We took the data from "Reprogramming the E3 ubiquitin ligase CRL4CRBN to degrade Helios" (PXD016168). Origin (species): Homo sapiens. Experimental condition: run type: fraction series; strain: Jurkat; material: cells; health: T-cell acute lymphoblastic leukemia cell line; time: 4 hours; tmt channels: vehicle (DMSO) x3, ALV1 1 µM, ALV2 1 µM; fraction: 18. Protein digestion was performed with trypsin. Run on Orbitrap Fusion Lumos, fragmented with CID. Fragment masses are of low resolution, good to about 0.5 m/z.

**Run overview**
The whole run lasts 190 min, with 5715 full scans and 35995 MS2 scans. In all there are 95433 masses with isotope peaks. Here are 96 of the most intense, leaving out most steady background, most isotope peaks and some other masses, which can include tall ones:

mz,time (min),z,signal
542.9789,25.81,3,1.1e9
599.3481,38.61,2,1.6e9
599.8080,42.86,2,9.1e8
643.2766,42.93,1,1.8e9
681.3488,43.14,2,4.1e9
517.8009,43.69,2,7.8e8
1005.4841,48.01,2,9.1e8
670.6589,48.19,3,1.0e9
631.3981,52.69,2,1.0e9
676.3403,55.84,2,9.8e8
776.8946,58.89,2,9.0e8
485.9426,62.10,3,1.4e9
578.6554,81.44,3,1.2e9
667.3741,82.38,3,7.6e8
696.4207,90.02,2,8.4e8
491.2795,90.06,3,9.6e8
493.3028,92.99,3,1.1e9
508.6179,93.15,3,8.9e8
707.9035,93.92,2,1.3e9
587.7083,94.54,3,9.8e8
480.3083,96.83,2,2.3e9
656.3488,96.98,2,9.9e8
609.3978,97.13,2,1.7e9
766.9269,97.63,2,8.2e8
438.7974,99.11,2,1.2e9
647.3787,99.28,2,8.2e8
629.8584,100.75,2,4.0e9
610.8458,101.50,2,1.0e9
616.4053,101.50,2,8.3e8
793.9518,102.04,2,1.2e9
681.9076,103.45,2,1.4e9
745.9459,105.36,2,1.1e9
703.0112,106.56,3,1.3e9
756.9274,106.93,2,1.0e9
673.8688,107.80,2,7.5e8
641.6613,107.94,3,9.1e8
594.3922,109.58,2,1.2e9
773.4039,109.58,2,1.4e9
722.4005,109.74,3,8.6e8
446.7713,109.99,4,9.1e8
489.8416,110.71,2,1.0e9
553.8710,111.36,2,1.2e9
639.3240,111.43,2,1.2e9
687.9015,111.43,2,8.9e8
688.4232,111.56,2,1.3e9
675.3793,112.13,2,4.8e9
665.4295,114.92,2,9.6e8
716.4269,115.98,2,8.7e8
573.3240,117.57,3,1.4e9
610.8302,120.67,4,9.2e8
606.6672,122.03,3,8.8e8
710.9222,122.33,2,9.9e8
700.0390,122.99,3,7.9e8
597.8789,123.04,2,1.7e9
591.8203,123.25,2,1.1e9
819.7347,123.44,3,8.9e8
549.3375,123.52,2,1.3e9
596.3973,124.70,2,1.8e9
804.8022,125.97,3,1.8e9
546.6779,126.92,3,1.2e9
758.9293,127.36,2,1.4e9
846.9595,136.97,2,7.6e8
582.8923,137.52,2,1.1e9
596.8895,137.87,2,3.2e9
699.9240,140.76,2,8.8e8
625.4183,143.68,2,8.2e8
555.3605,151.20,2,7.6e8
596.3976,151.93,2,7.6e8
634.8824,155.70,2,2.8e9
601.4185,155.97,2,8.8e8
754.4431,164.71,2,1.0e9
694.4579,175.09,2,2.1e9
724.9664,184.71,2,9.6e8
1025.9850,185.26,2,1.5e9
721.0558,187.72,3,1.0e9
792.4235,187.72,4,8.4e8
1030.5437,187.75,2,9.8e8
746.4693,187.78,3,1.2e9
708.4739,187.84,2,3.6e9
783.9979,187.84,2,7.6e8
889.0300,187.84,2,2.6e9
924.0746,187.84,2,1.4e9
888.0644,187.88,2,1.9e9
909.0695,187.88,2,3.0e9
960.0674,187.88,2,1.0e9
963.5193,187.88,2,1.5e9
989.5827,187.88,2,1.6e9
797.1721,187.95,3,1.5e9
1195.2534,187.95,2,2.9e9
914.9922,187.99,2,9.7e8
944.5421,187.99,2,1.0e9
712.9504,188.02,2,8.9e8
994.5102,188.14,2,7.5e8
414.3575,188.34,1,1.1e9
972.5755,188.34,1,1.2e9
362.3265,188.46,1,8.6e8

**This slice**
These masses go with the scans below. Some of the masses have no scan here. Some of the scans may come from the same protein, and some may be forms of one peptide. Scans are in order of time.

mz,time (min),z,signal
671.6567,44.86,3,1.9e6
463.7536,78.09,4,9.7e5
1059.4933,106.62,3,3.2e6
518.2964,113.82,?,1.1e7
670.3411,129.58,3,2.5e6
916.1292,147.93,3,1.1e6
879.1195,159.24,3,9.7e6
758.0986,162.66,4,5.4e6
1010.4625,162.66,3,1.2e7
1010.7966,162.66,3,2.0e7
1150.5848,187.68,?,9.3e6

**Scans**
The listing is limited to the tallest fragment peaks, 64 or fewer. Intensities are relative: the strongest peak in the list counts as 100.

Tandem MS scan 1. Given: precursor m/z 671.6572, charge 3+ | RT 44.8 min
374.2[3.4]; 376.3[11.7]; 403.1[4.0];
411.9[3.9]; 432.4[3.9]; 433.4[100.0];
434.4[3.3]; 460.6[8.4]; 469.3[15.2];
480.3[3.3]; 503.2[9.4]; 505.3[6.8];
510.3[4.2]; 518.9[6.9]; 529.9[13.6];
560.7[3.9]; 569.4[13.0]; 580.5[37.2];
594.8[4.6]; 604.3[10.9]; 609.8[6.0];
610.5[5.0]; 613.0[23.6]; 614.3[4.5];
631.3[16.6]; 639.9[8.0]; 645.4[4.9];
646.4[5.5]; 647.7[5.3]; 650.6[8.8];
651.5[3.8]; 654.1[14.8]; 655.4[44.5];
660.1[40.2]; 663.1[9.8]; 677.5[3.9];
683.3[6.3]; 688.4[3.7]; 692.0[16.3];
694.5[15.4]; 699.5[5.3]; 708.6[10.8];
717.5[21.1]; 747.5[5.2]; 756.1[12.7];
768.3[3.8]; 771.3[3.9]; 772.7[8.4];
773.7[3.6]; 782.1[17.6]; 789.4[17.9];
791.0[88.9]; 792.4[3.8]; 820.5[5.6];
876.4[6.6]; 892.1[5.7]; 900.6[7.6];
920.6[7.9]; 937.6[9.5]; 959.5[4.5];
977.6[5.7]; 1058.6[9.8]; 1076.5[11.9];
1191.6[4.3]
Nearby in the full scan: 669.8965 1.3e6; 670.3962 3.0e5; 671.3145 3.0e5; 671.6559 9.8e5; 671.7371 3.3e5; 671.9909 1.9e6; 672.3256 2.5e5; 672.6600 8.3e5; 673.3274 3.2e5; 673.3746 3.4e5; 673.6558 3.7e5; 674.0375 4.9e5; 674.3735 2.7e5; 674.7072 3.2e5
Ranked matches: {"NVC(cam)EQGTSTVDQNFGK(tmt)": "99%"}
Marked peaks:
374.2[3.4] (b3); 376.3[11.7] (y1); 403.1[4.0] (unassigned);
411.9[3.9] (y5²⁺); 432.4[3.9] (unassigned); 433.4[100.0] (y2);
434.4[3.3] (y2 isotope); 460.6[8.4] (unassigned); 469.3[15.2] (y6²⁺);
480.3[3.3] (b9-H2O²⁺); 503.2[9.4] (b4); 505.3[6.8] (unassigned);
510.3[4.2] (unassigned); 518.9[6.9] (y7²⁺); 529.9[13.6] (b10-H2O²⁺);
560.7[3.9] (unassigned); 569.4[13.0] (y8²⁺); 580.5[37.2] (y3);
594.8[4.6] (unassigned); 604.3[10.9] (unassigned); 609.8[6.0] (unassigned);
610.5[5.0] (unassigned); 613.0[23.6] (y9²⁺); 614.3[4.5] (b5-NH3);
631.3[16.6] (b5); 639.9[8.0] (unassigned); 645.4[4.9] (unassigned);
646.4[5.5] (unassigned); 647.7[5.3] (unassigned); 650.6[8.8] (unassigned);
651.5[3.8] (unassigned); 654.1[14.8] (unassigned); 655.4[44.5] (unassigned);
660.1[40.2] (b12²⁺); 663.1[9.8] (unassigned); 677.5[3.9] (y4-NH3);
683.3[6.3] (unassigned); 688.4[3.7] (b6); 692.0[16.3] (y11²⁺);
694.5[15.4] (y4); 699.5[5.3] (unassigned); 708.6[10.8] (b13-H2O²⁺);
717.5[21.1] (b13²⁺); 747.5[5.2] (unassigned); 756.1[12.7] (y12²⁺);
768.3[3.8] (unassigned); 771.3[3.9] (b7-H2O); 772.7[8.4] (unassigned);
773.7[3.6] (unassigned); 782.1[17.6] (b14-H2O²⁺); 789.4[17.9] (b7);
791.0[88.9] (b14²⁺); 792.4[3.8] (unassigned); 820.5[5.6] (y13²⁺);
876.4[6.6] (b8); 892.1[5.7] (unassigned); 900.6[7.6] (y14²⁺);
920.6[7.9] (y6-NH3); 937.6[9.5] (y6); 959.5[4.5] (b9-H2O);
977.6[5.7] (b9); 1058.6[9.8] (b10-H2O); 1076.5[11.9] (b10);
1191.6[4.3] (b11)

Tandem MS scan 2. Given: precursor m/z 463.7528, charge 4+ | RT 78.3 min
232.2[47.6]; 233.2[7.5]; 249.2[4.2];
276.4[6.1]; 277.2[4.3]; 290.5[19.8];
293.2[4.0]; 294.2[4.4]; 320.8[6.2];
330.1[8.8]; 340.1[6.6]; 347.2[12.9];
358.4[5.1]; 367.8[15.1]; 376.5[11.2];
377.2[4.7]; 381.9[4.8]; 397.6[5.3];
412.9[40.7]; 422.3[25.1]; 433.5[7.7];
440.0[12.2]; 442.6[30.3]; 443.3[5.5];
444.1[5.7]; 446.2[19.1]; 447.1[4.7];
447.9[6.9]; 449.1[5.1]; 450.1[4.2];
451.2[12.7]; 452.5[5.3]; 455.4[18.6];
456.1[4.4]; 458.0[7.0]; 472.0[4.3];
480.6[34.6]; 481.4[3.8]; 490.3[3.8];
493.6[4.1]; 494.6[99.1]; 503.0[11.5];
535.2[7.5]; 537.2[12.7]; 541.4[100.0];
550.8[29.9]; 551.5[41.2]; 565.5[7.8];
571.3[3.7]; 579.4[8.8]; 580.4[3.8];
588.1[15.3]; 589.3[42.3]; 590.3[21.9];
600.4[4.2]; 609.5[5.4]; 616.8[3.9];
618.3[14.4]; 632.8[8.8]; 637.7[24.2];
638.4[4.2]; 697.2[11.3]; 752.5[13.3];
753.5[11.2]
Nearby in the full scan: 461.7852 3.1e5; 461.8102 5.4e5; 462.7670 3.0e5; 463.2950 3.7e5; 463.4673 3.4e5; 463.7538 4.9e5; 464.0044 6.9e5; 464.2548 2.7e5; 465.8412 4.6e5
Ranked matches: {"(tmt)-LVHVDGHLYELDGR": "99%"}
Marked peaks:
232.2[47.6] (y2); 233.2[7.5] (unassigned); 249.2[4.2] (unassigned);
276.4[6.1] (unassigned); 277.2[4.3] (unassigned); 290.5[19.8] (b3²⁺);
293.2[4.0] (unassigned); 294.2[4.4] (unassigned); 320.8[6.2] (unassigned);
330.1[8.8] (b7³⁺ or y3-NH3); 340.1[6.6] (unassigned); 347.2[12.9] (y3);
358.4[5.1] (unassigned); 367.8[15.1] (unassigned); 376.5[11.2] (unassigned);
377.2[4.7] (unassigned); 381.9[4.8] (unassigned); 397.6[5.3] (unassigned);
412.9[40.7] (unassigned); 422.3[25.1] (b9³⁺); 433.5[7.7] (unassigned);
440.0[12.2] (unassigned); 442.6[30.3] (unassigned); 443.3[5.5] (unassigned);
444.1[5.7] (unassigned); 446.2[19.1] (unassigned); 447.1[4.7] (unassigned);
447.9[6.9] (unassigned); 449.1[5.1] (unassigned); 450.1[4.2] (unassigned);
451.2[12.7] (unassigned); 452.5[5.3] (unassigned); 455.4[18.6] (unassigned);
456.1[4.4] (unassigned); 458.0[7.0] (unassigned); 472.0[4.3] (unassigned);
480.6[34.6] (unassigned); 481.4[3.8] (unassigned); 490.3[3.8] (unassigned);
493.6[4.1] (unassigned); 494.6[99.1] (b7²⁺); 503.0[11.5] (unassigned);
535.2[7.5] (unassigned); 537.2[12.7] (unassigned); 541.4[100.0] (b12³⁺);
550.8[29.9] (b8²⁺); 551.5[41.2] (a3); 565.5[7.8] (unassigned);
571.3[3.7] (y5-H2O); 579.4[8.8] (b3); 580.4[3.8] (b3 isotope);
588.1[15.3] (y10²⁺); 589.3[42.3] (y5); 590.3[21.9] (y5 isotope);
600.4[4.2] (unassigned); 609.5[5.4] (unassigned); 616.8[3.9] (unassigned);
618.3[14.4] (unassigned); 632.8[8.8] (unassigned); 637.7[24.2] (y11²⁺);
638.4[4.2] (unassigned); 697.2[11.3] (unassigned); 752.5[13.3] (y6);
753.5[11.2] (unassigned)

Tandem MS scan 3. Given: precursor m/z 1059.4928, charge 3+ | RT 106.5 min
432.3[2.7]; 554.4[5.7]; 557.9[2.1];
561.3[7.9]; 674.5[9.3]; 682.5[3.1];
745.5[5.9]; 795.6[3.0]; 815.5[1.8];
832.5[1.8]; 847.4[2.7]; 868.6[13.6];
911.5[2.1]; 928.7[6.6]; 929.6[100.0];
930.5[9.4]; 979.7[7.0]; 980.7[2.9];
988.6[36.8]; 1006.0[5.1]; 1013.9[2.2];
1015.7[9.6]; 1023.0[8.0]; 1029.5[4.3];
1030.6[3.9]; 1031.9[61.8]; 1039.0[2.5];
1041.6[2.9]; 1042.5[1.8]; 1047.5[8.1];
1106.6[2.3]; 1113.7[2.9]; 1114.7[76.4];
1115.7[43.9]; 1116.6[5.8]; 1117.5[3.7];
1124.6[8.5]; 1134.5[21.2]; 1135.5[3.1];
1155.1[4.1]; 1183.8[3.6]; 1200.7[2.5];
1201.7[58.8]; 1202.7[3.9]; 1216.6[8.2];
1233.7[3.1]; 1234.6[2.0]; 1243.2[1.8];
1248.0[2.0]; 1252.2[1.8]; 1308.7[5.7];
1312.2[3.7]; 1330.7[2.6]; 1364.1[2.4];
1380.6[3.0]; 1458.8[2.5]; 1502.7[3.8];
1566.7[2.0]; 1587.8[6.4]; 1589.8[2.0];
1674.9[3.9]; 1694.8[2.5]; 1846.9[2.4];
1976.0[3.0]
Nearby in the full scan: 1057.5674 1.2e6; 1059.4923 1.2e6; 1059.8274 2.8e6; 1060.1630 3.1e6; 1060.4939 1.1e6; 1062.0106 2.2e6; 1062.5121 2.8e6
Ranked matches: {"(tmt)-PGAVGAGEFVSPC(cam)ESGDNTGEPSALEEQR": "98%"}
Marked peaks:
432.3[2.7] (y3); 554.4[5.7] (b4); 557.9[2.1] (unassigned);
561.3[7.9] (y4); 674.5[9.3] (y5); 682.5[3.1] (b6);
745.5[5.9] (y6); 795.6[3.0] (y15²⁺); 815.5[1.8] (unassigned);
832.5[1.8] (y7); 847.4[2.7] (unassigned); 868.6[13.6] (b8);
911.5[2.1] (y8-H2O); 928.7[6.6] (unassigned); 929.6[100.0] (y8);
930.5[9.4] (y8 isotope); 979.7[7.0] (unassigned); 980.7[2.9] (unassigned);
988.6[36.8] (y18²⁺); 1006.0[5.1] (unassigned); 1013.9[2.2] (unassigned);
1015.7[9.6] (b9); 1023.0[8.0] (unassigned); 1029.5[4.3] (unassigned);
1030.6[3.9] (unassigned); 1031.9[61.8] (b19²⁺ or y19²⁺); 1039.0[2.5] (unassigned);
1041.6[2.9] (y9-NH3); 1042.5[1.8] (y9-NH3 isotope); 1047.5[8.1] (unassigned);
1106.6[2.3] (unassigned); 1113.7[2.9] (unassigned); 1114.7[76.4] (b10);
1115.7[43.9] (unassigned); 1116.6[5.8] (unassigned); 1117.5[3.7] (unassigned);
1124.6[8.5] (b21²⁺); 1134.5[21.2] (unassigned); 1135.5[3.1] (unassigned);
1155.1[4.1] (y21²⁺); 1183.8[3.6] (b11-H2O); 1200.7[2.5] (unassigned);
1201.7[58.8] (b11); 1202.7[3.9] (b11 isotope); 1216.6[8.2] (y11 or b23²⁺);
1233.7[3.1] (unassigned); 1234.6[2.0] (unassigned); 1243.2[1.8] (unassigned);
1248.0[2.0] (y23²⁺); 1252.2[1.8] (unassigned); 1308.7[5.7] (b25²⁺);
1312.2[3.7] (y25²⁺); 1330.7[2.6] (y12); 1364.1[2.4] (unassigned);
1380.6[3.0] (unassigned); 1458.8[2.5] (b13); 1502.7[3.8] (y14);
1566.7[2.0] (unassigned); 1587.8[6.4] (b14); 1589.8[2.0] (y15);
1674.9[3.9] (b15); 1694.8[2.5] (unassigned); 1846.9[2.4] (b17);
1976.0[3.0] (y18)

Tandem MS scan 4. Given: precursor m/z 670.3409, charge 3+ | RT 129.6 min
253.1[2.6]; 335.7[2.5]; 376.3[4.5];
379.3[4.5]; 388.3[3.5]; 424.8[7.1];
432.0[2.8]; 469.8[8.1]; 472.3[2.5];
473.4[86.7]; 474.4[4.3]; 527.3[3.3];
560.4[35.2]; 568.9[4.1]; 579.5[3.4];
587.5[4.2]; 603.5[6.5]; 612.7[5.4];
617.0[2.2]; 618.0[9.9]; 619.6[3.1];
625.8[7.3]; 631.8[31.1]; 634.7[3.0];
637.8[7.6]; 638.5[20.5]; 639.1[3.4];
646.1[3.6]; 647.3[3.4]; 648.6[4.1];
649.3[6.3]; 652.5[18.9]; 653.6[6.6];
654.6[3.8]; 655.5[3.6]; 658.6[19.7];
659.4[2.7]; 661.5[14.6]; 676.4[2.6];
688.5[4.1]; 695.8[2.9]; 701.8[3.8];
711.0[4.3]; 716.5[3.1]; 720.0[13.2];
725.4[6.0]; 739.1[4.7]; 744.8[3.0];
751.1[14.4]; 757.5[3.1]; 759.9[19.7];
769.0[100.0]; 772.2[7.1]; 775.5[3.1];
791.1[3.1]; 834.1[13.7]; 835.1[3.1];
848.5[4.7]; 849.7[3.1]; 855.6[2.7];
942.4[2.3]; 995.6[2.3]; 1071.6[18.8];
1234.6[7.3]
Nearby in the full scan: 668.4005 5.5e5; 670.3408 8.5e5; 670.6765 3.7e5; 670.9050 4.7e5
Ranked matches: {"(tmt)-LMLS(ph)TSEYSQSPK(tmt)": "85%", "(tmt)-LMLST(ph)SEYSQSPK(tmt)": "15%"}
Positional isomers that this scan does not fully resolve.
Marked peaks (top candidate):
253.1[2.6] (unassigned); 335.7[2.5] (unassigned); 376.3[4.5] (y1);
379.3[4.5] (unassigned); 388.3[3.5] (unassigned); 424.8[7.1] (unassigned);
432.0[2.8] (unassigned); 469.8[8.1] (y6²⁺); 472.3[2.5] (unassigned);
473.4[86.7] (y2); 474.4[4.3] (unassigned); 527.3[3.3] (unassigned);
560.4[35.2] (y3); 568.9[4.1] (unassigned); 579.5[3.4] (unassigned);
587.5[4.2] (b3); 603.5[6.5] (unassigned); 612.7[5.4] (unassigned);
617.0[2.2] (unassigned); 618.0[9.9] (b8²⁺); 619.6[3.1] (unassigned);
625.8[7.3] (unassigned); 631.8[31.1] (unassigned); 634.7[3.0] (unassigned);
637.8[7.6] (unassigned); 638.5[20.5] (unassigned); 639.1[3.4] (unassigned);
646.1[3.6] (unassigned); 647.3[3.4] (unassigned); 648.6[4.1] (unassigned);
649.3[6.3] (unassigned); 652.5[18.9] (b9-H2O²⁺); 653.6[6.6] (unassigned);
654.6[3.8] (unassigned); 655.5[3.6] (unassigned); 658.6[19.7] (unassigned);
659.4[2.7] (unassigned); 661.5[14.6] (b9²⁺); 676.4[2.6] (b10-H3PO4²⁺);
688.5[4.1] (y4); 695.8[2.9] (unassigned); 701.8[3.8] (unassigned);
711.0[4.3] (unassigned); 716.5[3.1] (unassigned); 720.0[13.2] (b11-H3PO4²⁺);
725.4[6.0] (b10²⁺); 739.1[4.7] (unassigned); 744.8[3.0] (unassigned);
751.1[14.4] (unassigned); 757.5[3.1] (unassigned); 759.9[19.7] (unassigned);
769.0[100.0] (unassigned); 772.2[7.1] (unassigned); 775.5[3.1] (y5);
791.1[3.1] (unassigned); 834.1[13.7] (y12²⁺); 835.1[3.1] (unassigned);
848.5[4.7] (unassigned); 849.7[3.1] (unassigned); 855.6[2.7] (b5);
942.4[2.3] (b6); 995.6[2.3] (unassigned); 1071.6[18.8] (b7);
1234.6[7.3] (b8)

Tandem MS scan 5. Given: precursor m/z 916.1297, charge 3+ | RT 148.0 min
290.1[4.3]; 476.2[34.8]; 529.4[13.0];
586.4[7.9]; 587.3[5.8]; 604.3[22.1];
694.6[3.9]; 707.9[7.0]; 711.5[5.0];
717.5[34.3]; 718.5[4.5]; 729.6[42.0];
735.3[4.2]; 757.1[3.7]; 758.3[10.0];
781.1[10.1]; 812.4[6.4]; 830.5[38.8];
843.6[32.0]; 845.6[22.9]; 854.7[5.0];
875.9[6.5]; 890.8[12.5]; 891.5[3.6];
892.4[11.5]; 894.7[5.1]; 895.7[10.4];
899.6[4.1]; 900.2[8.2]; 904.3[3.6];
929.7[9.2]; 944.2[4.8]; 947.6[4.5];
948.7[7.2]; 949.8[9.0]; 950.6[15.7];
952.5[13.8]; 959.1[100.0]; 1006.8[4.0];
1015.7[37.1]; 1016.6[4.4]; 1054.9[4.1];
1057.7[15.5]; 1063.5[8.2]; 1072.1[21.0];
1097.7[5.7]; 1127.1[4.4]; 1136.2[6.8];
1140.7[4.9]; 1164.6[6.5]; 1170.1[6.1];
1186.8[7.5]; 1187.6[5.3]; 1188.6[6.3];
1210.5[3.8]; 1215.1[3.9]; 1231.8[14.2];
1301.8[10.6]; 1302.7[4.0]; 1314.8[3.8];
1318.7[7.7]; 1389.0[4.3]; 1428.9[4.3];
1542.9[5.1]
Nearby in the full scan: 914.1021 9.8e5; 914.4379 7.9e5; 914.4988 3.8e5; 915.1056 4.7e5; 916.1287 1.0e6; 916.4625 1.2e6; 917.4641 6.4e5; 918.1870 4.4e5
Ranked matches: {"(tmt)-SVLTVNPC(cam)MSNQEQVLLQGEDR": "99%"}
Marked peaks:
290.1[4.3] (unassigned); 476.2[34.8] (y4); 529.4[13.0] (b3);
586.4[7.9] (y5-H2O); 587.3[5.8] (unassigned); 604.3[22.1] (y5);
694.6[3.9] (unassigned); 707.9[7.0] (b11-H2O²⁺); 711.5[5.0] (b5-H2O);
717.5[34.3] (y6); 718.5[4.5] (y6 isotope); 729.6[42.0] (b5);
735.3[4.2] (unassigned); 757.1[3.7] (unassigned); 758.3[10.0] (y13²⁺);
781.1[10.1] (b12²⁺); 812.4[6.4] (unassigned); 830.5[38.8] (y7);
843.6[32.0] (b6); 845.6[22.9] (b13²⁺); 854.7[5.0] (unassigned);
875.9[6.5] (unassigned); 890.8[12.5] (unassigned); 891.5[3.6] (unassigned);
892.4[11.5] (unassigned); 894.7[5.1] (unassigned); 895.7[10.4] (unassigned);
899.6[4.1] (unassigned); 900.2[8.2] (unassigned); 904.3[3.6] (unassigned);
929.7[9.2] (y8); 944.2[4.8] (unassigned); 947.6[4.5] (unassigned);
948.7[7.2] (unassigned); 949.8[9.0] (unassigned); 950.6[15.7] (unassigned);
952.5[13.8] (y16²⁺); 959.1[100.0] (b15²⁺); 1006.8[4.0] (unassigned);
1015.7[37.1] (b16²⁺); 1016.6[4.4] (unassigned); 1054.9[4.1] (unassigned);
1057.7[15.5] (y9); 1063.5[8.2] (b17-H2O²⁺ or b17-NH3²⁺); 1072.1[21.0] (b17²⁺);
1097.7[5.7] (unassigned); 1127.1[4.4] (b18-H2O²⁺); 1136.2[6.8] (b18²⁺);
1140.7[4.9] (unassigned); 1164.6[6.5] (b19²⁺); 1170.1[6.1] (unassigned);
1186.8[7.5] (y10); 1187.6[5.3] (y10 isotope); 1188.6[6.3] (unassigned);
1210.5[3.8] (unassigned); 1215.1[3.9] (unassigned); 1231.8[14.2] (b9);
1301.8[10.6] (b10-NH3); 1302.7[4.0] (b10-NH3 isotope); 1314.8[3.8] (y11);
1318.7[7.7] (b10); 1389.0[4.3] (unassigned); 1428.9[4.3] (y12);
1542.9[5.1] (b12-H2O)

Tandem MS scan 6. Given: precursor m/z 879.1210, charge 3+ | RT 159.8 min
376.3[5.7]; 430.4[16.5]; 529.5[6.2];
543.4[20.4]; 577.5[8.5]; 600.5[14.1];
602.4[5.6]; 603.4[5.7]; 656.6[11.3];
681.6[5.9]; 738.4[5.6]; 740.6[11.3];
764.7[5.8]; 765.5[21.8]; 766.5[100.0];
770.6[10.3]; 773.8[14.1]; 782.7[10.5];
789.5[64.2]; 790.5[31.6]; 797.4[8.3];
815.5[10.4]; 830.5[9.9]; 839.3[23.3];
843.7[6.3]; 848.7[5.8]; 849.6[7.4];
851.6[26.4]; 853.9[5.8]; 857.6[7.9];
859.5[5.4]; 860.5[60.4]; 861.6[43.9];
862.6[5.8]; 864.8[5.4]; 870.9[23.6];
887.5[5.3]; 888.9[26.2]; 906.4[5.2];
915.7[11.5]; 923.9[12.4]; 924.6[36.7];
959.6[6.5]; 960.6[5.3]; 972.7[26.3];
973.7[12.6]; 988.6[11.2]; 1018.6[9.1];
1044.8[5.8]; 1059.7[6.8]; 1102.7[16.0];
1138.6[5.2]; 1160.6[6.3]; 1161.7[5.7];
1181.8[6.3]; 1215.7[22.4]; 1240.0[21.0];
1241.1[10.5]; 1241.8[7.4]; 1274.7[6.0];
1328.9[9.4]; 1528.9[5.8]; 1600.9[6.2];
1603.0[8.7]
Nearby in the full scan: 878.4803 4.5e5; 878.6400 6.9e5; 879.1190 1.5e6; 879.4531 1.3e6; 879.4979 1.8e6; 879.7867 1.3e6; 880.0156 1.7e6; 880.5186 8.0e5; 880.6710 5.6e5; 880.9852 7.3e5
Ranked matches: {"(tmt)-SLVQDSLSTNSSDLVAPSPDAFR": "90%"}
Marked peaks:
376.3[5.7] (y3-NH3); 430.4[16.5] (b2); 529.5[6.2] (b3);
543.4[20.4] (unassigned); 577.5[8.5] (unassigned); 600.5[14.1] (unassigned);
602.4[5.6] (unassigned); 603.4[5.7] (unassigned); 656.6[11.3] (unassigned);
681.6[5.9] (unassigned); 738.4[5.6] (y14²⁺); 740.6[11.3] (unassigned);
764.7[5.8] (unassigned); 765.5[21.8] (unassigned); 766.5[100.0] (unassigned);
770.6[10.3] (unassigned); 773.8[14.1] (b13-H2O²⁺); 782.7[10.5] (b13²⁺);
789.5[64.2] (y7); 790.5[31.6] (y7 isotope); 797.4[8.3] (unassigned);
815.5[10.4] (unassigned); 830.5[9.9] (unassigned); 839.3[23.3] (b14²⁺);
843.7[6.3] (unassigned); 848.7[5.8] (unassigned); 849.6[7.4] (unassigned);
851.6[26.4] (unassigned); 853.9[5.8] (unassigned); 857.6[7.9] (unassigned);
859.5[5.4] (b6); 860.5[60.4] (y8); 861.6[43.9] (unassigned);
862.6[5.8] (unassigned); 864.8[5.4] (unassigned); 870.9[23.6] (unassigned);
887.5[5.3] (unassigned); 888.9[26.2] (y17²⁺ or b15²⁺); 906.4[5.2] (unassigned);
915.7[11.5] (unassigned); 923.9[12.4] (unassigned); 924.6[36.7] (unassigned);
959.6[6.5] (y9); 960.6[5.3] (unassigned); 972.7[26.3] (b7 or b17²⁺);
973.7[12.6] (unassigned); 988.6[11.2] (unassigned); 1018.6[9.1] (unassigned);
1044.8[5.8] (unassigned); 1059.7[6.8] (b8); 1102.7[16.0] (unassigned);
1138.6[5.2] (unassigned); 1160.6[6.3] (unassigned); 1161.7[5.7] (unassigned);
1181.8[6.3] (unassigned); 1215.7[22.4] (unassigned); 1240.0[21.0] (unassigned);
1241.1[10.5] (unassigned); 1241.8[7.4] (unassigned); 1274.7[6.0] (unassigned);
1328.9[9.4] (unassigned); 1528.9[5.8] (unassigned); 1600.9[6.2] (unassigned);
1603.0[8.7] (unassigned)

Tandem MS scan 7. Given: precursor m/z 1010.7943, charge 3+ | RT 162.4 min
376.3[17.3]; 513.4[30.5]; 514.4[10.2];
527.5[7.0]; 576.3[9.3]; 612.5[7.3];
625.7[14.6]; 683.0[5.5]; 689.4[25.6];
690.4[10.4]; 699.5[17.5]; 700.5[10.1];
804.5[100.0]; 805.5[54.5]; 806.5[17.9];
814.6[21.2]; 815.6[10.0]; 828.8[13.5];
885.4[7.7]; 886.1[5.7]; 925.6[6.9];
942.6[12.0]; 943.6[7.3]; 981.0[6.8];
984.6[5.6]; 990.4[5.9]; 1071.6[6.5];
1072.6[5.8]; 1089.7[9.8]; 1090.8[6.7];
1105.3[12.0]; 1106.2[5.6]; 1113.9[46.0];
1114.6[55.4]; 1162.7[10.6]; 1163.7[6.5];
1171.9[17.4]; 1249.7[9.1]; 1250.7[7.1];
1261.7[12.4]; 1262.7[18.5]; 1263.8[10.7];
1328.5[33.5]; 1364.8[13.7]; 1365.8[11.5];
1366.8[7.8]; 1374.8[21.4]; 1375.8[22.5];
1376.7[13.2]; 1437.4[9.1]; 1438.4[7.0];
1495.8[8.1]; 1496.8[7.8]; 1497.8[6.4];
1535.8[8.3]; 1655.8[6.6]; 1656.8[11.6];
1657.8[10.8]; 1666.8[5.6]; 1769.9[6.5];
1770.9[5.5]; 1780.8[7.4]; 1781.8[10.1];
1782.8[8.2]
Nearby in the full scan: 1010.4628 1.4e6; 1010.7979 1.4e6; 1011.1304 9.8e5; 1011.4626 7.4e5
Ranked matches: {"(tmt)-DC(cam)AIDPTC(cam)VLC(cam)MDC(cam)FQ(deam)DSVHK(tmt)": "65%", "(tmt)-DC(cam)AIDPTC(cam)VLC(cam)MDC(cam)FQDSVHK(tmt) with an M+1 precursor": "20%"}
A deamidated peptide is hard to tell from a heavier isotope of the unmodified one.
Marked peaks (top candidate):
376.3[17.3] (y1); 513.4[30.5] (y2); 514.4[10.2] (y2 isotope);
527.5[7.0] (unassigned); 576.3[9.3] (b3); 612.5[7.3] (y3);
625.7[14.6] (unassigned); 683.0[5.5] (unassigned); 689.4[25.6] (b4);
690.4[10.4] (b4 isotope); 699.5[17.5] (y4); 700.5[10.1] (y4 isotope);
804.5[100.0] (b5); 805.5[54.5] (b5 isotope); 806.5[17.9] (unassigned);
814.6[21.2] (y5); 815.6[10.0] (y5 isotope); 828.8[13.5] (y11²⁺);
885.4[7.7] (y12²⁺); 886.1[5.7] (unassigned); 925.6[6.9] (y6-H2O);
942.6[12.0] (unassigned); 943.6[7.3] (unassigned); 981.0[6.8] (unassigned);
984.6[5.6] (b7-H2O); 990.4[5.9] (unassigned); 1071.6[6.5] (unassigned);
1072.6[5.8] (unassigned); 1089.7[9.8] (unassigned); 1090.8[6.7] (unassigned);
1105.3[12.0] (unassigned); 1106.2[5.6] (unassigned); 1113.9[46.0] (y16²⁺);
1114.6[55.4] (unassigned); 1162.7[10.6] (b8); 1163.7[6.5] (b8 isotope);
1171.9[17.4] (y17²⁺); 1249.7[9.1] (unassigned); 1250.7[7.1] (unassigned);
1261.7[12.4] (b9); 1262.7[18.5] (unassigned); 1263.8[10.7] (unassigned);
1328.5[33.5] (b20²⁺); 1364.8[13.7] (unassigned); 1365.8[11.5] (y9);
1366.8[7.8] (y9 isotope); 1374.8[21.4] (b10); 1375.8[22.5] (b10 isotope);
1376.7[13.2] (unassigned); 1437.4[9.1] (unassigned); 1438.4[7.0] (unassigned);
1495.8[8.1] (unassigned); 1496.8[7.8] (unassigned); 1497.8[6.4] (unassigned);
1535.8[8.3] (unassigned); 1655.8[6.6] (unassigned); 1656.8[11.6] (y11);
1657.8[10.8] (y11 isotope); 1666.8[5.6] (unassigned); 1769.9[6.5] (y12);
1770.9[5.5] (y12 isotope); 1780.8[7.4] (b13); 1781.8[10.1] (b13 isotope);
1782.8[8.2] (unassigned)

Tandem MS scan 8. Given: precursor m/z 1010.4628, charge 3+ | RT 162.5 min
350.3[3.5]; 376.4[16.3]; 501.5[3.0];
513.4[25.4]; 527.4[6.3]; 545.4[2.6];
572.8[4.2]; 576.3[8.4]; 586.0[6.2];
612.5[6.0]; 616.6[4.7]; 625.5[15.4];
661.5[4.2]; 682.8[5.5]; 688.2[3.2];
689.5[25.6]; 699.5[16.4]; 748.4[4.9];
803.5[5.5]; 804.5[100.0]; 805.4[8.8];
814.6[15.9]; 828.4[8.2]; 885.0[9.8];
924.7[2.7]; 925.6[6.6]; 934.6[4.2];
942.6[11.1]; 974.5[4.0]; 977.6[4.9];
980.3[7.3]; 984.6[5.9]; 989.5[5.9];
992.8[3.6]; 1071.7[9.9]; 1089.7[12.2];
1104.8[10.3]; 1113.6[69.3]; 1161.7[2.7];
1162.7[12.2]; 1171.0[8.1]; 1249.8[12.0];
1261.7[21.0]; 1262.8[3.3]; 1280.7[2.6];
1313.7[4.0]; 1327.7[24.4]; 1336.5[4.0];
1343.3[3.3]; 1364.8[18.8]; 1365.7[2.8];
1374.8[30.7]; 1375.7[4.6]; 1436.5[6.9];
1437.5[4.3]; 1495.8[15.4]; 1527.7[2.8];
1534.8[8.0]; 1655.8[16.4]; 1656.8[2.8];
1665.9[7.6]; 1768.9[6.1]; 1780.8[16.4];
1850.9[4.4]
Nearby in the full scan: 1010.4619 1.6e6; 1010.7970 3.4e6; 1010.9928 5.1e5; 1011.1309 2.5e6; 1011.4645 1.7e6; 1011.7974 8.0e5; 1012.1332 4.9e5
Ranked matches: {"(tmt)-DC(cam)AIDPTC(cam)VLC(cam)MDC(cam)FQDSVHK(tmt)": "99%"}
Marked peaks:
350.3[3.5] (y4²⁺); 376.4[16.3] (y1); 501.5[3.0] (unassigned);
513.4[25.4] (y2); 527.4[6.3] (unassigned); 545.4[2.6] (y7²⁺);
572.8[4.2] (unassigned); 576.3[8.4] (b3); 586.0[6.2] (unassigned);
612.5[6.0] (y3); 616.6[4.7] (unassigned); 625.5[15.4] (y8²⁺);
661.5[4.2] (a4); 682.8[5.5] (y9²⁺); 688.2[3.2] (b10²⁺);
689.5[25.6] (b4); 699.5[16.4] (y4); 748.4[4.9] (y10²⁺);
803.5[5.5] (unassigned); 804.5[100.0] (b5); 805.4[8.8] (b5 isotope);
814.6[15.9] (y5); 828.4[8.2] (y11²⁺); 885.0[9.8] (y12²⁺);
924.7[2.7] (y6-H2O); 925.6[6.6] (unassigned); 934.6[4.2] (y13²⁺);
942.6[11.1] (y6); 974.5[4.0] (unassigned); 977.6[4.9] (unassigned);
980.3[7.3] (unassigned); 984.6[5.9] (b7-H2O); 989.5[5.9] (unassigned);
992.8[3.6] (unassigned); 1071.7[9.9] (y7-H2O); 1089.7[12.2] (y7);
1104.8[10.3] (y16-H2O²⁺); 1113.6[69.3] (y16²⁺); 1161.7[2.7] (unassigned);
1162.7[12.2] (b8); 1171.0[8.1] (y17²⁺); 1249.8[12.0] (y8);
1261.7[21.0] (b9); 1262.8[3.3] (b9 isotope); 1280.7[2.6] (unassigned);
1313.7[4.0] (unassigned); 1327.7[24.4] (b20²⁺); 1336.5[4.0] (unassigned);
1343.3[3.3] (y20²⁺); 1364.8[18.8] (y9); 1365.7[2.8] (y9 isotope);
1374.8[30.7] (b10); 1375.7[4.6] (b10 isotope); 1436.5[6.9] (unassigned);
1437.5[4.3] (unassigned); 1495.8[15.4] (y10); 1527.7[2.8] (unassigned);
1534.8[8.0] (b11); 1655.8[16.4] (y11); 1656.8[2.8] (y11 isotope);
1665.9[7.6] (b12); 1768.9[6.1] (y12); 1780.8[16.4] (b13);
1850.9[4.4] (unassigned)

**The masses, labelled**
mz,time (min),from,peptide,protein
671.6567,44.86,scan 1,NVC(cam)EQGTSTVDQNFGK(tmt),TP53BP1
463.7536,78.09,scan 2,(tmt)-LVHVDGHLYELDGR,UCHL3
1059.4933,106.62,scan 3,(tmt)-PGAVGAGEFVSPC(cam)ESGDNTGEPSALEEQR,TP53BP1
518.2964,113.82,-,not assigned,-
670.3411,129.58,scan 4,(tmt)-LMLS(ph)TSEYSQSPK(tmt) (site uncertain),TP53BP1
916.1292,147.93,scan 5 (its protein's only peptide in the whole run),(tmt)-SVLTVNPC(cam)MSNQEQVLLQGEDR,RIC1 (rests on one peptide)
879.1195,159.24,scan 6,(tmt)-SLVQDSLSTNSSDLVAPSPDAFR,TP53BP1
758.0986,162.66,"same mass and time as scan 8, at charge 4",(tmt)-DC(cam)AIDPTC(cam)VLC(cam)MDC(cam)FQDSVHK(tmt),UBR1
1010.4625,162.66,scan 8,(tmt)-DC(cam)AIDPTC(cam)VLC(cam)MDC(cam)FQDSVHK(tmt),UBR1
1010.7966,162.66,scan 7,(tmt)-DC(cam)AIDPTC(cam)VLC(cam)MDC(cam)FQ(deam)DSVHK(tmt) (uncertain),UBR1
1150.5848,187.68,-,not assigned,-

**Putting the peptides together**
- Scans 1, 3, 4 and 6: 4 peptides of TP53-binding protein 1 (TP53BP1, Q12888). These scans cover residues 349-371, 515-527, 1176-1191 and 1691-1719 of its 1972 residues.